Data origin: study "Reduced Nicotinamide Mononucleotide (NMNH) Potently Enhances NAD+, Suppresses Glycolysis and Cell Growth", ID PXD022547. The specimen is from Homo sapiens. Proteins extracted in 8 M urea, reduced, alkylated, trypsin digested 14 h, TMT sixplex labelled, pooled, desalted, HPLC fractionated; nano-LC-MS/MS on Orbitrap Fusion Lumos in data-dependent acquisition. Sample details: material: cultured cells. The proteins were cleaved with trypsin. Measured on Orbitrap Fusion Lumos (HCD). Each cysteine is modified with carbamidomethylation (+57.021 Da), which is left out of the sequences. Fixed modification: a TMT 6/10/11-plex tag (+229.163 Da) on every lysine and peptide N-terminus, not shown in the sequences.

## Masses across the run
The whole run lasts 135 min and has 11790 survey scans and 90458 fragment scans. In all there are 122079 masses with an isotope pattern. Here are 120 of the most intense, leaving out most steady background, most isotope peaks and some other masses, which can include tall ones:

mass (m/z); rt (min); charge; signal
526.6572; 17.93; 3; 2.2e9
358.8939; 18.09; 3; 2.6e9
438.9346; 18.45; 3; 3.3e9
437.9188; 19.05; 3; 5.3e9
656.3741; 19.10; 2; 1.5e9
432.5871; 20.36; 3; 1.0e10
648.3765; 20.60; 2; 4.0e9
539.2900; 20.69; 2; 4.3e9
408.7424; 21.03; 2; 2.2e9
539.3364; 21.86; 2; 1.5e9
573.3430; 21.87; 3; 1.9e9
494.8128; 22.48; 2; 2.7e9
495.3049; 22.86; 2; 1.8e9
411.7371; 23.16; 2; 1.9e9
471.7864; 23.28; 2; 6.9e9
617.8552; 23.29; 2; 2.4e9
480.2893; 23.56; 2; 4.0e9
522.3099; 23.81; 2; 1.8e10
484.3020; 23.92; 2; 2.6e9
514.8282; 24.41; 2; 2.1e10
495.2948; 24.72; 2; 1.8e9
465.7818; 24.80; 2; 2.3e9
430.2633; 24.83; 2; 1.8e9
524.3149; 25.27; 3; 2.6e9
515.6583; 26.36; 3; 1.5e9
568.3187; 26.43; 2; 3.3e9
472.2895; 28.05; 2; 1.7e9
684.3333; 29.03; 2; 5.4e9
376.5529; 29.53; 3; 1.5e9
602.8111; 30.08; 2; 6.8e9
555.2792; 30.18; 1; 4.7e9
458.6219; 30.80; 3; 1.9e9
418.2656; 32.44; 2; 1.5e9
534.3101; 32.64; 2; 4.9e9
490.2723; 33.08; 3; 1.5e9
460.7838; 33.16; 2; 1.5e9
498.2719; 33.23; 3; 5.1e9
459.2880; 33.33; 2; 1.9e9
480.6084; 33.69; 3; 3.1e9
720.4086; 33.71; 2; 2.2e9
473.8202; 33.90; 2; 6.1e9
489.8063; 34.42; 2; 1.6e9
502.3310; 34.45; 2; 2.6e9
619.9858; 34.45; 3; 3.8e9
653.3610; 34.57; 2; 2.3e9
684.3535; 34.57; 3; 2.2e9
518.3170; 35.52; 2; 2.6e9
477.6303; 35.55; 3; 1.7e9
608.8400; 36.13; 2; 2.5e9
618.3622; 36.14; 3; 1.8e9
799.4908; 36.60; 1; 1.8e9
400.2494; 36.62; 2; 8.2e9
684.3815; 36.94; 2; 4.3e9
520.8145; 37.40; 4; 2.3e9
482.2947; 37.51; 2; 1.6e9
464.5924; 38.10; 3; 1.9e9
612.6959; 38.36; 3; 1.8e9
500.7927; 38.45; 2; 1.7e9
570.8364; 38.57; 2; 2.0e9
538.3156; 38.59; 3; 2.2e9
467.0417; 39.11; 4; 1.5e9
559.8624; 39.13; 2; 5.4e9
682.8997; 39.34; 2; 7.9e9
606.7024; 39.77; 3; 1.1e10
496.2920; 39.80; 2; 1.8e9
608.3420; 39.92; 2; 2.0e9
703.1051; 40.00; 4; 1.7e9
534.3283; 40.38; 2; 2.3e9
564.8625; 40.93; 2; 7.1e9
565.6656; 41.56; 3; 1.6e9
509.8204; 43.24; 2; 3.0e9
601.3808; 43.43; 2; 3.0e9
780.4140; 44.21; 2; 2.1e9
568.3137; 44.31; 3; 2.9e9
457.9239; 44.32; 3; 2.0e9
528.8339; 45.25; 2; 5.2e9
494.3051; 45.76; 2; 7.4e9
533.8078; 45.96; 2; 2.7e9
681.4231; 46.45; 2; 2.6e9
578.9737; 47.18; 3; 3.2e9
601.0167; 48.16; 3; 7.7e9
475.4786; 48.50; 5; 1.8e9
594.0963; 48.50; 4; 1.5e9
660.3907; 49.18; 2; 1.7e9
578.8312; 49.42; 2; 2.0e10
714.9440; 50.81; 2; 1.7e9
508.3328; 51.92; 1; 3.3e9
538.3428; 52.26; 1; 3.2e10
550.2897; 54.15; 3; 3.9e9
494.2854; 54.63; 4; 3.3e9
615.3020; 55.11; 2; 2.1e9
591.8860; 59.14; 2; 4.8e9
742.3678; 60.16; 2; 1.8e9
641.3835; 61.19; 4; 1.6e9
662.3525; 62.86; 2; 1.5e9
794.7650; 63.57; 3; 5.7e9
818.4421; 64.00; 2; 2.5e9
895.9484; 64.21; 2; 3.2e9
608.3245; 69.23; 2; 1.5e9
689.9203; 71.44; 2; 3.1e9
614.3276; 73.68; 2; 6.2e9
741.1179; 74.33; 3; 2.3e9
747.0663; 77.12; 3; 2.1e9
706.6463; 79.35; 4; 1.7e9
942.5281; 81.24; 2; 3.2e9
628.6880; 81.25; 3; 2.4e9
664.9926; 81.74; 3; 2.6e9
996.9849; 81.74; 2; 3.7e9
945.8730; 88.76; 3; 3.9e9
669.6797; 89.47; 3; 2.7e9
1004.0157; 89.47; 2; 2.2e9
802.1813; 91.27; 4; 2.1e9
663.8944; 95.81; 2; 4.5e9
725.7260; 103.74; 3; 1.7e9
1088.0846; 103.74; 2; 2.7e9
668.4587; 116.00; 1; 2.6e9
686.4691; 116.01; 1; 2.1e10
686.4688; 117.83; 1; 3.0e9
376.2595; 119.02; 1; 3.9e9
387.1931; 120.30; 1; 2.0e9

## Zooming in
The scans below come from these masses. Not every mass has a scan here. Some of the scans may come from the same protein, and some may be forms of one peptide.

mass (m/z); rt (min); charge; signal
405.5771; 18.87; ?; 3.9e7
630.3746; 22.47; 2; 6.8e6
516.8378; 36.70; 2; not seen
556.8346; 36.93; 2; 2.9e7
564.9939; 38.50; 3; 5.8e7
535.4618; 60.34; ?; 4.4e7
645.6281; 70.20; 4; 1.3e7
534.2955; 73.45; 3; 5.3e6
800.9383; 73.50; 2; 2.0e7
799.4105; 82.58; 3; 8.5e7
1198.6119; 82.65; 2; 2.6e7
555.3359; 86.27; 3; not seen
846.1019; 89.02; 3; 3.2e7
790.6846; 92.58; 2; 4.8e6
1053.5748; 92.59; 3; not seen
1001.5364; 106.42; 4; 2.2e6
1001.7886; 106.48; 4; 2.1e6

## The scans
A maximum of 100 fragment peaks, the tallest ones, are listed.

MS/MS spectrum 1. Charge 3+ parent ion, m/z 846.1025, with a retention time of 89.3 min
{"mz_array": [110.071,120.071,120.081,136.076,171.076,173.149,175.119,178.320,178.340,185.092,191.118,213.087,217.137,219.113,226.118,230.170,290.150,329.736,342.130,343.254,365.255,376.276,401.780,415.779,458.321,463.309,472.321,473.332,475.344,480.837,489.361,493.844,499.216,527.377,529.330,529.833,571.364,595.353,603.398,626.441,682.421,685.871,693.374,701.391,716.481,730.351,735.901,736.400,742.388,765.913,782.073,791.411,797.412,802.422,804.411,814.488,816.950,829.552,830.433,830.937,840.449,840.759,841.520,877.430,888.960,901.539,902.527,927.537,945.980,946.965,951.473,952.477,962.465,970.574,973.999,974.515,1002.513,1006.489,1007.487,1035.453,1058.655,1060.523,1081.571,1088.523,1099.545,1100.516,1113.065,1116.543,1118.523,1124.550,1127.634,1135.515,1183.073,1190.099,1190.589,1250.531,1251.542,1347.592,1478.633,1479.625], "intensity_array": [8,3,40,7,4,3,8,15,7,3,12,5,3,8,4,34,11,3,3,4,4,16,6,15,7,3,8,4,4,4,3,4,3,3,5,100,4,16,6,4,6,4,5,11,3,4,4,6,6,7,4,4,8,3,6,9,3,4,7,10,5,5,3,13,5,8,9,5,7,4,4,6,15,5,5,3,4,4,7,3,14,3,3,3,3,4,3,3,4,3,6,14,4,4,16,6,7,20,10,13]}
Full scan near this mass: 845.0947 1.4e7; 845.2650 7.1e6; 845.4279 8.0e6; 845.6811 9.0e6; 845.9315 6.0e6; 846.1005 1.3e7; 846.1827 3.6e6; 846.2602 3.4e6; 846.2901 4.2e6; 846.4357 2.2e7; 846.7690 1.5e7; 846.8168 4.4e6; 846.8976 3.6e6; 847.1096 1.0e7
Fragment matches: 877.430 -> y6 | 1135.515 -> y8 | 1250.531 -> y9 | 1347.592 -> y10 | 1478.633 -> y11 | 329.736 -> b2++ | 365.255 -> b3++ | 415.779 -> b4++ | 472.321 -> b5++ | 1058.655 -> b6 | 529.833 -> b6++ | 595.353 -> b7++ | 701.391 -> b9++ | 765.913 -> b10++ | 830.433 -> b11++ | 463.309 -> b5-H2O++ | 342.130 -> internal PDE | 120.081 -> immonium F | 230.170 -> cleaved tag | 830.937 -> b11++ 13C | 1251.542 -> y9 13C | 1479.625 -> y11 13C
Proposed sequence: AKATLDMPDEEFRFNFF
How sure: secure
Next best: n/a
Source protein: UPF0488 protein C8orf33 (C8orf33, Q9H7E9)

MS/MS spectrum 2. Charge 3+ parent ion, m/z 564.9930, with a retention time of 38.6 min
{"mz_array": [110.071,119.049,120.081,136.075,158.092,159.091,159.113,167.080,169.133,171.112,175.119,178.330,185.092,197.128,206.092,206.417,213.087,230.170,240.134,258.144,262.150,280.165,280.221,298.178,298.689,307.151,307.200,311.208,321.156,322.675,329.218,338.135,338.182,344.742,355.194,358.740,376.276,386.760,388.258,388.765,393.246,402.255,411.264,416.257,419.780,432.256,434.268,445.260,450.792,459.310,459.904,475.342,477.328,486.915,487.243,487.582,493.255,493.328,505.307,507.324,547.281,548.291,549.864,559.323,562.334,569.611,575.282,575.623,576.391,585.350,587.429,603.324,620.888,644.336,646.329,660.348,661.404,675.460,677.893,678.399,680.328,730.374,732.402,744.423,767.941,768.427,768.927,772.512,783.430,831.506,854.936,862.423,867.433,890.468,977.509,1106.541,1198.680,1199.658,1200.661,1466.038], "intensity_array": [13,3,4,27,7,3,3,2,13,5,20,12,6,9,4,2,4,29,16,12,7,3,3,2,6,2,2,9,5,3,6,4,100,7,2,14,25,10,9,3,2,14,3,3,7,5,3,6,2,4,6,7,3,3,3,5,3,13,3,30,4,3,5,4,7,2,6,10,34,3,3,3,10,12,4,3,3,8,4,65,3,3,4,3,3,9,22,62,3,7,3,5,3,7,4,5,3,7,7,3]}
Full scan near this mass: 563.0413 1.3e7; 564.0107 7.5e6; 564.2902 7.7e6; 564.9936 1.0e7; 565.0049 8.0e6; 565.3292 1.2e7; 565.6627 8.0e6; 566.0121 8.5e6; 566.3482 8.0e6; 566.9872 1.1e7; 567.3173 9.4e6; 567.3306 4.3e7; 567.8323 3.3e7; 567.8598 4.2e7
Fragment matches: 175.119 -> y1 | 338.182 -> y2 | 680.328 -> y5 | 890.468 -> y7 | 977.509 -> y8 | 1106.541 -> y9 | 587.429 -> b1 | 358.740 -> b2++ | 402.255 -> b3++ | 507.324 -> b5++ | 620.888 -> b7++ | 678.399 -> b8++ | 158.092 -> y1-NH3 | 321.156 -> y2-NH3 | 393.246 -> b3-H2O++ | 559.323 -> parent-NH3+++ | 280.165 -> internal SPL-H2O | 298.178 -> internal SPL | 136.075 -> immonium Y | 230.170 -> cleaved tag
Proposed sequence: KESPLLNDYR
How sure: secure
Next best: n/a
Source protein: Retrotransposon Gag-like protein 8A (RTL8A, Q9BWD3) (or a close relative)

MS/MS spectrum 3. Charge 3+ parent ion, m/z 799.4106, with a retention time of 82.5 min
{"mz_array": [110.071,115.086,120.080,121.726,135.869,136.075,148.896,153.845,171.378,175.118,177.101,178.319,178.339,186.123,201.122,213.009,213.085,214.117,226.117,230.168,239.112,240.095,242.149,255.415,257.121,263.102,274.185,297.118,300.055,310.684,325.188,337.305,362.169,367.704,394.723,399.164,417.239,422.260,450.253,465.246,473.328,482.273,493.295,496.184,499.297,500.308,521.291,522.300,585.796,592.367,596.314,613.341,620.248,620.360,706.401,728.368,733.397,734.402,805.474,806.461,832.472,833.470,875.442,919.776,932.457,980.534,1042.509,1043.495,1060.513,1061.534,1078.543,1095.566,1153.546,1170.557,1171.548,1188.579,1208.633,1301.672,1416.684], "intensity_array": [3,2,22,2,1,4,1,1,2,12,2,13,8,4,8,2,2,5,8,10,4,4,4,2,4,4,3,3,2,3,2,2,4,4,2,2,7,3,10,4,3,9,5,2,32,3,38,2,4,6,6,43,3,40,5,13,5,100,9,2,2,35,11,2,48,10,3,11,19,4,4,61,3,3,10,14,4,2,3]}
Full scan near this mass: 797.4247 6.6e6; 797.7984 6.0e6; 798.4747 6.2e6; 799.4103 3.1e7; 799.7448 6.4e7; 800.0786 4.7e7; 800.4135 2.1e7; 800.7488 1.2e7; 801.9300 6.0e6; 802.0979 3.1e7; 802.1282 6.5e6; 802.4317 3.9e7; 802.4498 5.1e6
Fragment matches: 175.118 -> y1 | 274.185 -> y2 | 499.297 -> y4 | 613.341 -> y5 | 728.368 -> y6 | 875.442 -> y7 | 932.457 -> y8 | 1060.513 -> y9 | 1188.579 -> y10 | 1416.684 -> y12 | 450.253 -> b2 | 521.291 -> b3 | 620.360 -> b4 | 734.402 -> b5 | 833.470 -> b6 | 980.534 -> b7 | 1095.566 -> b8 | 482.273 -> y4-NH3 | 596.314 -> y5-NH3 | 1042.509 -> y9-H2O | 1043.495 -> y9-NH3 | 1170.557 -> y10-H2O | 1171.548 -> y10-NH3 | 1078.543 -> b8-NH3 | 422.260 -> a2 | 493.295 -> a3 | 592.367 -> a4 | 805.474 -> a6 | 186.123 -> internal VN-CO | 214.117 -> internal VN | 226.117 -> internal PQ | 242.149 -> internal IQ | 263.102 -> internal FD | 325.188 -> internal PQV | 362.169 -> internal VFD | 120.080 -> immonium F | 136.075 -> immonium Y | 230.168 -> cleaved tag
Proposed sequence: GYAVNVFDIQQGFDNPQVR
How sure: secure
Next best: n/a
Source protein: Sterol-4-alpha-carboxylate 3-dehydrogenase, decarboxylating (NSDHL, Q15738)

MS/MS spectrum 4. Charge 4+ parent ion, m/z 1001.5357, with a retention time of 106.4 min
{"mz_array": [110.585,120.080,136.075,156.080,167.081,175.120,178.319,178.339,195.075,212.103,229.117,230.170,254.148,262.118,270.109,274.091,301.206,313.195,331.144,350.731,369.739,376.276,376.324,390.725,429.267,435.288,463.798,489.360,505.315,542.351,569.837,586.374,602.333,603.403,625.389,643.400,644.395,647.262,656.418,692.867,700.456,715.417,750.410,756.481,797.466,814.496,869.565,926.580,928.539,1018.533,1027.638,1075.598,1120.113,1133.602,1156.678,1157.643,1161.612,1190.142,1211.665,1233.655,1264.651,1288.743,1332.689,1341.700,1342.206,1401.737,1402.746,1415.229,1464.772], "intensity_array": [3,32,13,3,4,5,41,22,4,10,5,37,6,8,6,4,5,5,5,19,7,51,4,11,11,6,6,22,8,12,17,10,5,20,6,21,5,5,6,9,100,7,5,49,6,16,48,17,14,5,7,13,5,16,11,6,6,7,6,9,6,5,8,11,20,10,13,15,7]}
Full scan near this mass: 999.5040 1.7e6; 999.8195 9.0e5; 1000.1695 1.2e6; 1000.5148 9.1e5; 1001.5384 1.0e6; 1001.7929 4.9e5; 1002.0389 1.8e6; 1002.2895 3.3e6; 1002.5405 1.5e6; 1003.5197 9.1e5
Fragment matches: 376.276 -> y1 | 489.360 -> y2 | 603.403 -> y3 | 700.456 -> y4 | 350.731 -> y4++ | 814.496 -> y5 | 928.539 -> y6 | 1075.598 -> y7 | 301.206 -> b1 | 429.267 -> b2 | 542.351 -> b3 | 643.400 -> b4 | 756.481 -> b5 | 869.565 -> b6 | 926.580 -> b7 | 1027.638 -> b8 | 1156.678 -> b9 | 1402.746 -> b11 | 1133.602 -> b16++ | 1190.142 -> b17++ | 1233.655 -> b18++ | 1341.700 -> b20++ | 1415.229 -> b21++ | 1464.772 -> b22++ | 586.374 -> y3-NH3 | 797.466 -> y5-NH3 | 1157.643 -> y8-NH3 | 1161.612 -> y16-NH3++ | 625.389 -> b4-H2O | 1332.689 -> b20-H2O++ | 212.103 -> internal NP | 229.117 -> internal VE | 262.118 -> internal FN | 602.333 -> internal EDK | 715.417 -> internal EDKL | 120.080 -> immonium F | 136.075 -> immonium Y | 230.170 -> cleaved tag | 1342.206 -> b20++ 13C
Proposed sequence: AQLTLLGTEMDYVEDKLSSEFVFNNPNIK
How sure: secure
Next best: n/a
Source protein: Iron-sulfur cluster assembly 1 homolog, mitochondrial (ISCA1, Q9BUE6)

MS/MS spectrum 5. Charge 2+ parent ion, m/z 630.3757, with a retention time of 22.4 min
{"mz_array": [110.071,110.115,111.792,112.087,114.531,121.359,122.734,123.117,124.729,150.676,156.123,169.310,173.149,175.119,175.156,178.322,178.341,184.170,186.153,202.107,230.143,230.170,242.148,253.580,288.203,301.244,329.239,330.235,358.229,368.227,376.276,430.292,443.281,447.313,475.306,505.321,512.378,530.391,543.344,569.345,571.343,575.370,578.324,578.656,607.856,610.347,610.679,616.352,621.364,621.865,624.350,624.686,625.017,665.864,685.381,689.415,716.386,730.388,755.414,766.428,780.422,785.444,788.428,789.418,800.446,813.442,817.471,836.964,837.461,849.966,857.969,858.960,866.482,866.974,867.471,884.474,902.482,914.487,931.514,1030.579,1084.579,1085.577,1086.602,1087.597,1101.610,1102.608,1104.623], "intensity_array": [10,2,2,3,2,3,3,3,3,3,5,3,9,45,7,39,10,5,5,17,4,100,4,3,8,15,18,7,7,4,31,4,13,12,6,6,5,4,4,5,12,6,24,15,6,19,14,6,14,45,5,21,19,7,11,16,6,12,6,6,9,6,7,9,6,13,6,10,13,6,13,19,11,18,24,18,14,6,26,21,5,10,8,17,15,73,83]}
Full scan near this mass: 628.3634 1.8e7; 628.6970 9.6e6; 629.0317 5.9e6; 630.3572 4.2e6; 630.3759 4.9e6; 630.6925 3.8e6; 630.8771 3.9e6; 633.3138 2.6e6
Fragment matches: 376.276 -> y1 | 447.313 -> y2 | 575.370 -> y3 | 689.415 -> y4 | 817.471 -> y5 | 931.514 -> y6 | 329.239 -> b1 | 443.281 -> b2 | 571.343 -> b3 | 685.381 -> b4 | 813.442 -> b5 | 884.474 -> b6 | 800.446 -> y5-NH3 | 914.487 -> y6-NH3 | 301.244 -> a1 | 543.344 -> a3 | 785.444 -> a5 | 621.364 -> parent-H2O++ | 621.865 -> parent-NH3++ | 230.170 -> cleaved tag
Proposed sequence: VNQNQAK
How sure: secure
Next best: n/a
Source protein: Sterol-4-alpha-carboxylate 3-dehydrogenase, decarboxylating (NSDHL, Q15738)

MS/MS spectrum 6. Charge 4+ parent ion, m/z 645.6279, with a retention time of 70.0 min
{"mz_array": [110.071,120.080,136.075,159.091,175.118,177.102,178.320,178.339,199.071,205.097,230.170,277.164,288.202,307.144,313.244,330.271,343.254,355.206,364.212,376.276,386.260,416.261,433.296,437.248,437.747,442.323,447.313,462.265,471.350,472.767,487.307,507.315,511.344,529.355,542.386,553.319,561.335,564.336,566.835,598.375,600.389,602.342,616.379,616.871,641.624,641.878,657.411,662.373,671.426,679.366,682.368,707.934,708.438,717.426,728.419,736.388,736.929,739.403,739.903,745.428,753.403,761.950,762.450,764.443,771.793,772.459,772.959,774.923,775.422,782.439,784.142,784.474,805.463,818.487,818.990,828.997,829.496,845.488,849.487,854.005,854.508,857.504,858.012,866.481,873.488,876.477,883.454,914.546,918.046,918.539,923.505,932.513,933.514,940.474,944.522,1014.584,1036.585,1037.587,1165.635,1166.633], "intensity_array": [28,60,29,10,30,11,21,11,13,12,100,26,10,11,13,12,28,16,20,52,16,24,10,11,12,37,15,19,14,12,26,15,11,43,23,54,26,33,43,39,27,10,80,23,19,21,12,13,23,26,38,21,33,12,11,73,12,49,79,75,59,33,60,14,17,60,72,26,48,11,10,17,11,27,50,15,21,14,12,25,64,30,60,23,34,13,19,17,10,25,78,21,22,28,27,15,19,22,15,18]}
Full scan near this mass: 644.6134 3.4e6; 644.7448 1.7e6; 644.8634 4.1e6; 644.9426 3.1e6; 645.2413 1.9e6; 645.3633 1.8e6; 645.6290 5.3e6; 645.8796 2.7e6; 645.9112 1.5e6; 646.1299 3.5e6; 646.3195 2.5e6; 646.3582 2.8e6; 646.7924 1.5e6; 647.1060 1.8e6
Fragment matches: 175.118 -> y1 | 288.202 -> y2 | 416.261 -> y3 | 553.319 -> y4 | 277.164 -> y4++ | 682.368 -> y5 | 753.403 -> y6 | 866.481 -> y7 | 923.505 -> y8 | 1036.585 -> y9 | 1165.635 -> y10 | 761.950 -> y11++ | 818.487 -> y12++ | 854.005 -> y13++ | 918.046 -> y14++ | 343.254 -> b1 | 442.323 -> b2 | 529.355 -> b3 | 616.379 -> b4 | 745.428 -> b5 | 873.488 -> b6 | 944.522 -> b7 | 707.934 -> b9++ | 772.459 -> b10++ | 828.997 -> b11++ | 857.504 -> b12++ | 845.488 -> y13-NH3++ | 511.344 -> b3-H2O | 598.375 -> b4-H2O | 542.386 -> internal ALK | 600.389 -> internal LKE | 657.411 -> internal KELG | 671.426 -> internal ALKE | 110.071 -> immonium H | 230.170 -> cleaved tag | 708.438 -> b9++ 13C | 762.450 -> y11++ 13C | 772.959 -> b10++ 13C | 818.990 -> y12++ 13C | 829.496 -> b11++ 13C | 858.012 -> b12++ 13C | 1037.587 -> y9 13C | 1166.633 -> y10 13C
Proposed sequence: LVSSEQALKELGLAEHQLR
How sure: secure
Next best: n/a
Source protein: Integrator complex subunit 11 (INTS11, Q5TA45)

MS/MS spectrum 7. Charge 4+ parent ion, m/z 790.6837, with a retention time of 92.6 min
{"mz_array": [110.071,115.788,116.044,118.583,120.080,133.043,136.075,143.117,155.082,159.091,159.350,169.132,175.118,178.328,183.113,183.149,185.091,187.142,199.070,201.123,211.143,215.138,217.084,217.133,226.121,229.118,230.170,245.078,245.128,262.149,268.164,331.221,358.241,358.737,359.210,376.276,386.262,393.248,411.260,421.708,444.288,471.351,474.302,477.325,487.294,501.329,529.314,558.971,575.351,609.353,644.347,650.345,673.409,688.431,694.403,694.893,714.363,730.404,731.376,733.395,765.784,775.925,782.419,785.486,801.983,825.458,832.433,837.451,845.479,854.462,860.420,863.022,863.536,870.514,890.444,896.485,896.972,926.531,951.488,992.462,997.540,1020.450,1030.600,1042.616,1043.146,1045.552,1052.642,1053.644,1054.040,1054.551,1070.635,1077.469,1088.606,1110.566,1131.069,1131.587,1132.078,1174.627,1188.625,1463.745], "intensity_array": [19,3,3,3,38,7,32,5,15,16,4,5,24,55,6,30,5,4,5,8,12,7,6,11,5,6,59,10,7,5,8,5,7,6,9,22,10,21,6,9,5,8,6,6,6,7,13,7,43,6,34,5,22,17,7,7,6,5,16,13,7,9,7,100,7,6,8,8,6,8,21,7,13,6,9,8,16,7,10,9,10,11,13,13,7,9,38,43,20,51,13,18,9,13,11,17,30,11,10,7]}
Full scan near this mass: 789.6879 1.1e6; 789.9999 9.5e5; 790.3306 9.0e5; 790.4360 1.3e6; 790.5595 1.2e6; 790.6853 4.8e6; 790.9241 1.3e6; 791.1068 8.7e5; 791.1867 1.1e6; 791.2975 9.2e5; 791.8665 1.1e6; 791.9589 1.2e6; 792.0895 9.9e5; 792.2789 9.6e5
Fragment matches: 175.118 -> y1 | 262.149 -> y2 | 474.302 -> y4 | 575.351 -> y5 | 688.431 -> y6 | 785.486 -> y7 | 393.248 -> y7++ | 1052.642 -> y10 | 863.022 -> y14++ | 359.210 -> b1 | 529.314 -> b3 | 644.347 -> b4 | 731.376 -> b5 | 860.420 -> b6 | 1020.450 -> b7 | 1077.469 -> b8 | 896.485 -> b12++ | 1054.040 -> b15++ | 1131.069 -> b17++ | 245.128 -> y2-NH3 | 331.221 -> a1 | 501.329 -> a3 | 268.164 -> internal PGI | 411.260 -> internal PITV | 673.409 -> internal KLSD | 120.080 -> immonium F | 133.043 -> immonium C(cam) | 230.170 -> cleaved tag | 1053.644 -> y10 13C | 1054.551 -> b15++ 13C
Proposed sequence: EGIDSECGPFIKLSDPGIPITVLSR selected as M+1
How sure: secure
Next best: n/a
Source protein: Tyrosine-protein kinase JAK1 (JAK1, P23458)

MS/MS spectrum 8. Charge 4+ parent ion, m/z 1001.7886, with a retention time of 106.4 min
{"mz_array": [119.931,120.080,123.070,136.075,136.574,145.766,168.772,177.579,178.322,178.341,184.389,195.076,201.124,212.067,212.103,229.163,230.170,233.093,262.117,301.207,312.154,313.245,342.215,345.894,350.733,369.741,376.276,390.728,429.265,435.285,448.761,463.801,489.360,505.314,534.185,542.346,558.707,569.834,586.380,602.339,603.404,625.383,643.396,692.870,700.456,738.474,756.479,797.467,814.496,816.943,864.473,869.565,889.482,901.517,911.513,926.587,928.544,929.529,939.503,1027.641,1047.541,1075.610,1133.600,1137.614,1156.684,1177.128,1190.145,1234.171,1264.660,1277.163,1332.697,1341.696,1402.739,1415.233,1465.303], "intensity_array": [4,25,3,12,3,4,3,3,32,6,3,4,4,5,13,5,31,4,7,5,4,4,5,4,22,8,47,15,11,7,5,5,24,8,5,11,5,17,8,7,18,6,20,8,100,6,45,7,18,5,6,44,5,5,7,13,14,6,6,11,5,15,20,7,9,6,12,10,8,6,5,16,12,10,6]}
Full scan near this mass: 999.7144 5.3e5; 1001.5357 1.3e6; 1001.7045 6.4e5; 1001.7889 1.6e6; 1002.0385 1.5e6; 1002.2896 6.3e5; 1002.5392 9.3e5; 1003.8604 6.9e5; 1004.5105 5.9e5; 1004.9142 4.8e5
Fragment matches: 376.276 -> y1 | 489.360 -> y2 | 603.404 -> y3 | 700.456 -> y4 | 350.733 -> y4++ | 814.496 -> y5 | 928.544 -> y6 | 1075.610 -> y7 | 301.207 -> b1 | 429.265 -> b2 | 542.346 -> b3 | 643.396 -> b4 | 756.479 -> b5 | 869.565 -> b6 | 926.587 -> b7 | 1027.641 -> b8 | 1156.684 -> b9 | 1402.739 -> b11 | 1133.600 -> b16++ | 1190.145 -> b17++ | 1277.163 -> b19++ | 1341.696 -> b20++ | 1415.233 -> b21++ | 586.380 -> y3-NH3 | 342.215 -> y4-NH3++ | 797.467 -> y5-NH3 | 911.513 -> y6-NH3 | 625.383 -> b4-H2O | 738.474 -> b5-H2O | 1332.697 -> b20-H2O++ | 201.124 -> internal LS | 212.103 -> internal NP | 262.117 -> internal FN | 120.080 -> immonium F | 136.075 -> immonium Y | 230.170 -> cleaved tag
Proposed sequence: AQLTLLGTEMDYVEDKLSSEFVFNNPNIK selected as M+1
How sure: secure
Next best: n/a
Source protein: Iron-sulfur cluster assembly 1 homolog, mitochondrial (ISCA1, Q9BUE6)

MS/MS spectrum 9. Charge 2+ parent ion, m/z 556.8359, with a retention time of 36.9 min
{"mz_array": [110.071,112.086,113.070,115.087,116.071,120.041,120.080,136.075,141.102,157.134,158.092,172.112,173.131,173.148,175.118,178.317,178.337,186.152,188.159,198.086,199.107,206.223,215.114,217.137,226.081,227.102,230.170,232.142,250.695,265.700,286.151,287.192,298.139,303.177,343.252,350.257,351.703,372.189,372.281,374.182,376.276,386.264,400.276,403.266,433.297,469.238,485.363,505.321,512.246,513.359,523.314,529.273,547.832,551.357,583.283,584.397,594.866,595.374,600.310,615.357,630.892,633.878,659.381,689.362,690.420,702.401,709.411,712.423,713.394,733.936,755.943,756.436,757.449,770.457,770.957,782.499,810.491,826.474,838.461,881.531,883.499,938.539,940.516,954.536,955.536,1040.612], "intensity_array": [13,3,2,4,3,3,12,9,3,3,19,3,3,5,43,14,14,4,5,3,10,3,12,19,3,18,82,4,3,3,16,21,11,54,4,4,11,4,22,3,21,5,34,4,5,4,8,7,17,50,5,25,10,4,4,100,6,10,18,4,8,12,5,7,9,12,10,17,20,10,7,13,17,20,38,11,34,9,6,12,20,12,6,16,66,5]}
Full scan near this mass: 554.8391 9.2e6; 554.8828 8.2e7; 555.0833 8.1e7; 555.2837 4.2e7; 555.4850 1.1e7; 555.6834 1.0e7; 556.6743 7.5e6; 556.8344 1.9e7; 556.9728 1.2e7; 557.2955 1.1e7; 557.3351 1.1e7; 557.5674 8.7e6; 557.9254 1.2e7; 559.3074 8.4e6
Fragment matches: 175.118 -> y1 | 232.142 -> y2 | 303.177 -> y3 | 529.273 -> y5 | 600.310 -> y6 | 713.394 -> y7 | 826.474 -> y8 | 287.192 -> b1 | 400.276 -> b2 | 513.359 -> b3 | 584.397 -> b4 | 810.491 -> b6 | 881.531 -> b7 | 158.092 -> y1-NH3 | 215.114 -> y2-NH3 | 286.151 -> y3-NH3 | 512.246 -> y5-NH3 | 583.283 -> y6-NH3 | 372.281 -> a2 | 485.363 -> a3 | 782.499 -> a6 | 547.832 -> parent-H2O++ | 199.107 -> internal PE-CO | 227.102 -> internal PE | 298.139 -> internal APE | 112.086 -> immonium R-NH3 | 230.170 -> cleaved tag
Proposed sequence: GLLAPEAGR
How sure: secure
Next best: n/a
Source protein: Protein bicaudal D homolog 2 (BICD2, Q8TD16)

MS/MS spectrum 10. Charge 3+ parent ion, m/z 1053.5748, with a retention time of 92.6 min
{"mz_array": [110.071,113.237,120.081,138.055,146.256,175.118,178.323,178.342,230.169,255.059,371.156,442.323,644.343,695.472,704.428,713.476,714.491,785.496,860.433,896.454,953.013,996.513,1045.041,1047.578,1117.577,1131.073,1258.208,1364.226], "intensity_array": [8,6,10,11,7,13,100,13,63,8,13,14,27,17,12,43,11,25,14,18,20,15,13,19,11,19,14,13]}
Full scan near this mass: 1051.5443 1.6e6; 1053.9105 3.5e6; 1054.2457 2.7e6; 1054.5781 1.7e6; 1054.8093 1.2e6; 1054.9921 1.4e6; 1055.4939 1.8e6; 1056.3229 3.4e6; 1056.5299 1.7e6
Fragment matches: 175.118 -> y1 | 785.496 -> y7 | 1258.208 -> y21++ | 644.343 -> b4 | 860.433 -> b6 | 896.454 -> b12++ | 953.013 -> b13++ | 996.513 -> b14++ | 1131.073 -> b17++ | 1045.041 -> b15-H2O++ | 1047.578 -> parent-H2O+++ | 120.081 -> immonium F | 230.169 -> cleaved tag
Proposed sequence: EGIDSECGPFIKLSDPGIPITVLSR
How sure: probable
Next best: n/a
Source protein: Tyrosine-protein kinase JAK1 (JAK1, P23458)

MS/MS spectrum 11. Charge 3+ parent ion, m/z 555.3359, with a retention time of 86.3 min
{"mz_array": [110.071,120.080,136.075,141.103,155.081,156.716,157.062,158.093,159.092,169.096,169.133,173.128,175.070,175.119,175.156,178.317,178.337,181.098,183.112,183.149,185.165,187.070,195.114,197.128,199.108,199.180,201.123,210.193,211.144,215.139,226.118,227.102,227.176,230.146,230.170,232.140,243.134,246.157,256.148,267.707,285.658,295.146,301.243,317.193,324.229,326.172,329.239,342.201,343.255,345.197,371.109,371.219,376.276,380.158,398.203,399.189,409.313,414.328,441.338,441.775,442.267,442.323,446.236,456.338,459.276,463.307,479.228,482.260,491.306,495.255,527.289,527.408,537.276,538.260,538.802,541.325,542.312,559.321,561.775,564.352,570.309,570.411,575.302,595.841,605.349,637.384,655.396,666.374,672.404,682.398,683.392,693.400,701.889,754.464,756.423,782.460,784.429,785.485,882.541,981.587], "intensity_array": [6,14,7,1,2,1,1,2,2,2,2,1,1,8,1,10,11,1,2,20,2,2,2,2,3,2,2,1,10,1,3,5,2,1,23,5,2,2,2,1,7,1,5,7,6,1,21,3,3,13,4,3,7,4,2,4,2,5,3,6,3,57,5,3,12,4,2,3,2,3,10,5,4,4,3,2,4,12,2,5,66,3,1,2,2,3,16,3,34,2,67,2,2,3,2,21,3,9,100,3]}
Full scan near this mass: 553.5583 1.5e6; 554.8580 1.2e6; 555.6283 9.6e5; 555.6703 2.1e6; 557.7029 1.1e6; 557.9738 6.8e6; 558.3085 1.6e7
Fragment matches: 175.119 -> y1 | 246.157 -> y2 | 317.193 -> y3 | 446.236 -> y4 | 559.321 -> y5 | 672.404 -> y6 | 785.485 -> y7 | 882.541 -> y8 | 441.775 -> y8++ | 491.306 -> y9++ | 345.197 -> b1 | 570.309 -> b3 | 683.392 -> b4 | 782.460 -> b5 | 158.093 -> y1-NH3 | 542.312 -> a3 | 655.396 -> a4 | 754.464 -> a5 | 169.133 -> internal VP-CO | 183.149 -> internal PI-CO | 197.128 -> internal VP | 199.180 -> internal IL-CO | 211.144 -> internal PI | 215.139 -> internal IE-CO | 226.118 -> internal PQ | 227.176 -> internal IL | 243.134 -> internal IE | 324.229 -> internal PIL | 230.170 -> cleaved tag
Proposed sequence: DPQLVPILIEAAR
How sure: secure
Next best: n/a
Source protein: Sterol-4-alpha-carboxylate 3-dehydrogenase, decarboxylating (NSDHL, Q15738)

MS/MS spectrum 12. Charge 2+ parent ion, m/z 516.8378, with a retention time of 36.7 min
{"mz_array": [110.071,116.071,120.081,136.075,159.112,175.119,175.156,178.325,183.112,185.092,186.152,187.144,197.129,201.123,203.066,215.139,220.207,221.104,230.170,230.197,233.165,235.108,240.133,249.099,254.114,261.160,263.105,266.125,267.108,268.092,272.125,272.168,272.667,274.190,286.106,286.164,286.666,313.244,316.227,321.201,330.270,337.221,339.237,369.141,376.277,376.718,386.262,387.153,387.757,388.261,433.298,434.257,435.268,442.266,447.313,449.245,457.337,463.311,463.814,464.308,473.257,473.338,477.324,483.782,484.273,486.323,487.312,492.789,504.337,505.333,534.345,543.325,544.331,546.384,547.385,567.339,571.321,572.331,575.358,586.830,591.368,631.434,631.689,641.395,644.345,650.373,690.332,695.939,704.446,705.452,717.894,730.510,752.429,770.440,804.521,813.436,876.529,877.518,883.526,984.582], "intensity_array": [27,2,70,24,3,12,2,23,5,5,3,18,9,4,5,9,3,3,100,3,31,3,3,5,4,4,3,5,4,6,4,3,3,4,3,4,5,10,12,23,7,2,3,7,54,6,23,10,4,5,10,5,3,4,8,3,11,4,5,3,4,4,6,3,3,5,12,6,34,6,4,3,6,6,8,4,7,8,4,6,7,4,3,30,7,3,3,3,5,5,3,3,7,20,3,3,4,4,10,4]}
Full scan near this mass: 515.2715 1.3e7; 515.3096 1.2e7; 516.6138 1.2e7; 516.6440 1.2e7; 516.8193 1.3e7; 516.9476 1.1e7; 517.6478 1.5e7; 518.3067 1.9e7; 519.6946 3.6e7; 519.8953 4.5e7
Fragment matches: nothing assigned
Proposed sequence: unknown

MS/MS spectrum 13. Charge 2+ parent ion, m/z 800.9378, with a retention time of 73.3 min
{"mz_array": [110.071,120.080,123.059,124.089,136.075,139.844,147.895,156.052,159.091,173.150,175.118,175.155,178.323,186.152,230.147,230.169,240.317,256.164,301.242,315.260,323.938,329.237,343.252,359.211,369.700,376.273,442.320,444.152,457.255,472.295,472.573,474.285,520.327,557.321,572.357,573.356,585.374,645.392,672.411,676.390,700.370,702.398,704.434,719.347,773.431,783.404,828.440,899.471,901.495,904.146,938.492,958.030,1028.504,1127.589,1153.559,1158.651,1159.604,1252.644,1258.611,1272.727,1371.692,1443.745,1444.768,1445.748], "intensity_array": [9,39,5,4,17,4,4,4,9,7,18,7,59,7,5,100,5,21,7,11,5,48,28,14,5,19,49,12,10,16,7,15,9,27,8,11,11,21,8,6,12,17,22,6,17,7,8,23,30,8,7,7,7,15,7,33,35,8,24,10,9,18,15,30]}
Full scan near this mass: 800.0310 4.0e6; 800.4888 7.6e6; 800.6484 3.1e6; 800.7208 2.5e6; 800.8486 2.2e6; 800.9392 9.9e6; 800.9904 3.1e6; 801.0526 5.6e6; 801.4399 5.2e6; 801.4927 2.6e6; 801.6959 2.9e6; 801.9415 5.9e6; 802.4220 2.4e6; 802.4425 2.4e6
Fragment matches: 175.118 -> y1 | 474.285 -> y3 | 700.370 -> y5 | 828.440 -> y6 | 899.471 -> y7 | 1028.504 -> y8 | 1258.611 -> y10 | 343.252 -> b1 | 442.320 -> b2 | 573.356 -> b3 | 702.398 -> b4 | 773.431 -> b5 | 901.495 -> b6 | 1127.589 -> b8 | 457.255 -> y3-NH3 | 315.260 -> a1 | 159.091 -> immonium W | 230.169 -> cleaved tag
Proposed sequence: LVMEAQPEWLR
How sure: secure
Next best: n/a
Source protein: Protein bicaudal D homolog 2 (BICD2, Q8TD16)

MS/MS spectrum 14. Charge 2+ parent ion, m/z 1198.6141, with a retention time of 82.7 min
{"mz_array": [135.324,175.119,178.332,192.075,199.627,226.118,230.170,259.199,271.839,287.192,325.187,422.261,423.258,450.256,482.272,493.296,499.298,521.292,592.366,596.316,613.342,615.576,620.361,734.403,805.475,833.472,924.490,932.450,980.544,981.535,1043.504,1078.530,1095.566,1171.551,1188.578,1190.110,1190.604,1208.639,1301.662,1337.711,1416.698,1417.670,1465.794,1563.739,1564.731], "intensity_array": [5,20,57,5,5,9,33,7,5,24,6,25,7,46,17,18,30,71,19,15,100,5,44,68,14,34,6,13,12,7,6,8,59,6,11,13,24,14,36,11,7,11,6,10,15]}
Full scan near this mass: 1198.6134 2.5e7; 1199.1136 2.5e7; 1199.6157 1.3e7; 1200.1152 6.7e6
The same neutral mass as scan 3, at another charge and at about the same time. Recurring here: that scan's b7, b8, y1, y4, y5, y8, y10 and y12.
Fragment matches: 175.119 -> y1 | 499.298 -> y4 | 613.342 -> y5 | 932.450 -> y8 | 1188.578 -> y10 | 1301.662 -> y11 | 1416.698 -> y12 | 287.192 -> b1 | 450.256 -> b2 | 521.292 -> b3 | 620.361 -> b4 | 734.403 -> b5 | 833.472 -> b6 | 980.544 -> b7 | 1095.566 -> b8 | 482.272 -> y4-NH3 | 596.316 -> y5-NH3 | 1171.551 -> y10-NH3 | 259.199 -> a1 | 422.261 -> a2 | 493.296 -> a3 | 592.366 -> a4 | 805.475 -> a6 | 1190.110 -> parent-NH3++ | 226.118 -> internal PQ | 325.187 -> internal PQV | 230.170 -> cleaved tag | 1190.604 -> parent-NH3++ 13C
Proposed sequence: GYAVNVFDIQQGFDNPQVR
How sure: secure
Next best: n/a
Source protein: Sterol-4-alpha-carboxylate 3-dehydrogenase, decarboxylating (NSDHL, Q15738)

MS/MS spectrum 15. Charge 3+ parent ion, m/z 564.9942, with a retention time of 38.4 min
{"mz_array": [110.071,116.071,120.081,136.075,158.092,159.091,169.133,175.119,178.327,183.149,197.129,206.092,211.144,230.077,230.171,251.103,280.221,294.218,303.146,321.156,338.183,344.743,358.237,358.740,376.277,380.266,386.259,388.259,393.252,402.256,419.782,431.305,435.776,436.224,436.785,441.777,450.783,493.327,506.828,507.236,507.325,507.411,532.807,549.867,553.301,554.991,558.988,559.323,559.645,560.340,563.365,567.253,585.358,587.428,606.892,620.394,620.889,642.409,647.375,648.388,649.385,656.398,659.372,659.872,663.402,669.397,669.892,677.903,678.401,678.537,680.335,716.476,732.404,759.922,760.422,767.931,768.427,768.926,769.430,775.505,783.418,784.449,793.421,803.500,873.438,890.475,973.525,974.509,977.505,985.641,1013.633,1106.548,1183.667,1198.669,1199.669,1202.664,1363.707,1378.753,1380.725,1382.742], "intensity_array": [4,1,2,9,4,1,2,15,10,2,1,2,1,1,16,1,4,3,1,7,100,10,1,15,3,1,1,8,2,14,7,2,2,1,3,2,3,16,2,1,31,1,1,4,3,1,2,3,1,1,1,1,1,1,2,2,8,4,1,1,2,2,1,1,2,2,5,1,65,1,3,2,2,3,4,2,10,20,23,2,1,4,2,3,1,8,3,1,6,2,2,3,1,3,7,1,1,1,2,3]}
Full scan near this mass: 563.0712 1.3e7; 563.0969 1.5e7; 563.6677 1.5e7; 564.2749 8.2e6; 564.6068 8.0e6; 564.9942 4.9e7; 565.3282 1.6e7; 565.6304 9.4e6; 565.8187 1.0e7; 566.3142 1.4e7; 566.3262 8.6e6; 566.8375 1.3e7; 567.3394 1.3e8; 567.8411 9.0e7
The same precursor as scan 2 and at about the same time. Shared peaks include scan 2's b7++, b8++, y1, y2, y5, y7, y8 and y9.
Fragment matches: 175.119 -> y1 | 338.183 -> y2 | 567.253 -> y4 | 680.335 -> y5 | 793.421 -> y6 | 890.475 -> y7 | 977.505 -> y8 | 1106.548 -> y9 | 587.428 -> b1 | 294.218 -> b1++ | 716.476 -> b2 | 358.740 -> b2++ | 803.500 -> b3 | 402.256 -> b3++ | 450.783 -> b4++ | 1013.633 -> b5 | 507.325 -> b5++ | 620.889 -> b7++ | 678.401 -> b8++ | 158.092 -> y1-NH3 | 321.156 -> y2-NH3 | 393.252 -> b3-H2O++ | 441.777 -> b4-H2O++ | 669.397 -> b8-H2O++ | 669.892 -> b8-NH3++ | 775.505 -> a3 | 985.641 -> a5 | 558.988 -> parent-H2O+++ | 559.323 -> parent-NH3+++ | 183.149 -> internal PL-CO | 211.144 -> internal PL | 230.077 -> internal ND | 553.301 -> internal PLLND | 136.075 -> immonium Y | 230.171 -> cleaved tag
Proposed sequence: KESPLLNDYR
How sure: secure
Next best: n/a
Source protein: Retrotransposon Gag-like protein 8A (RTL8A, Q9BWD3) (or a close relative)

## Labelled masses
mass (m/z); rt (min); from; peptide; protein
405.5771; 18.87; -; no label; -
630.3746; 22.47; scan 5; VNQNQAK; NSDHL
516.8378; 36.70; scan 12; no label; -
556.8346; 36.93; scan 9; GLLAPEAGR; BICD2
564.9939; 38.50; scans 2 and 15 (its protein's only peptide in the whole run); KESPLLNDYR; RTL8A (or a close relative) (rests on one peptide)
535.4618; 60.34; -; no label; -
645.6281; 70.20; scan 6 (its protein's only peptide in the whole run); LVSSEQALKELGLAEHQLR; INTS11 (rests on one peptide)
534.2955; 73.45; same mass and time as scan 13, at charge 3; LVMEAQPEWLR; BICD2
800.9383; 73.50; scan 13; LVMEAQPEWLR; BICD2
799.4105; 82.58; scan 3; GYAVNVFDIQQGFDNPQVR; NSDHL
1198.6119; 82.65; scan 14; GYAVNVFDIQQGFDNPQVR; NSDHL
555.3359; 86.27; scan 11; DPQLVPILIEAAR; NSDHL
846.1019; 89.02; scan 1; AKATLDMPDEEFRFNFF; C8orf33
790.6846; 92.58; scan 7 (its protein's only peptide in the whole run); EGIDSECGPFIKLSDPGIPITVLSR selected as M+1; JAK1 (rests on one peptide)
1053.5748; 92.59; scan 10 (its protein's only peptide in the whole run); EGIDSECGPFIKLSDPGIPITVLSR; JAK1 (rests on one peptide)
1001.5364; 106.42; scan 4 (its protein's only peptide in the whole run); AQLTLLGTEMDYVEDKLSSEFVFNNPNIK; ISCA1 (rests on one peptide)
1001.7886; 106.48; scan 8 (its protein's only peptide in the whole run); AQLTLLGTEMDYVEDKLSSEFVFNNPNIK selected as M+1; ISCA1 (rests on one peptide)

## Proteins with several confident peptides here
- Scans 3, 5, 11 and 14: 3 peptides of Sterol-4-alpha-carboxylate 3-dehydrogenase, decarboxylating (NSDHL, Q15738). These scans cover residues 32-38, 61-79 and 208-220 of its 373 residues.
- Scans 9 and 13: 2 peptides of Protein bicaudal D homolog 2 (BICD2, Q8TD16). These scans cover residues 13-23 and 589-597 of its 824 residues.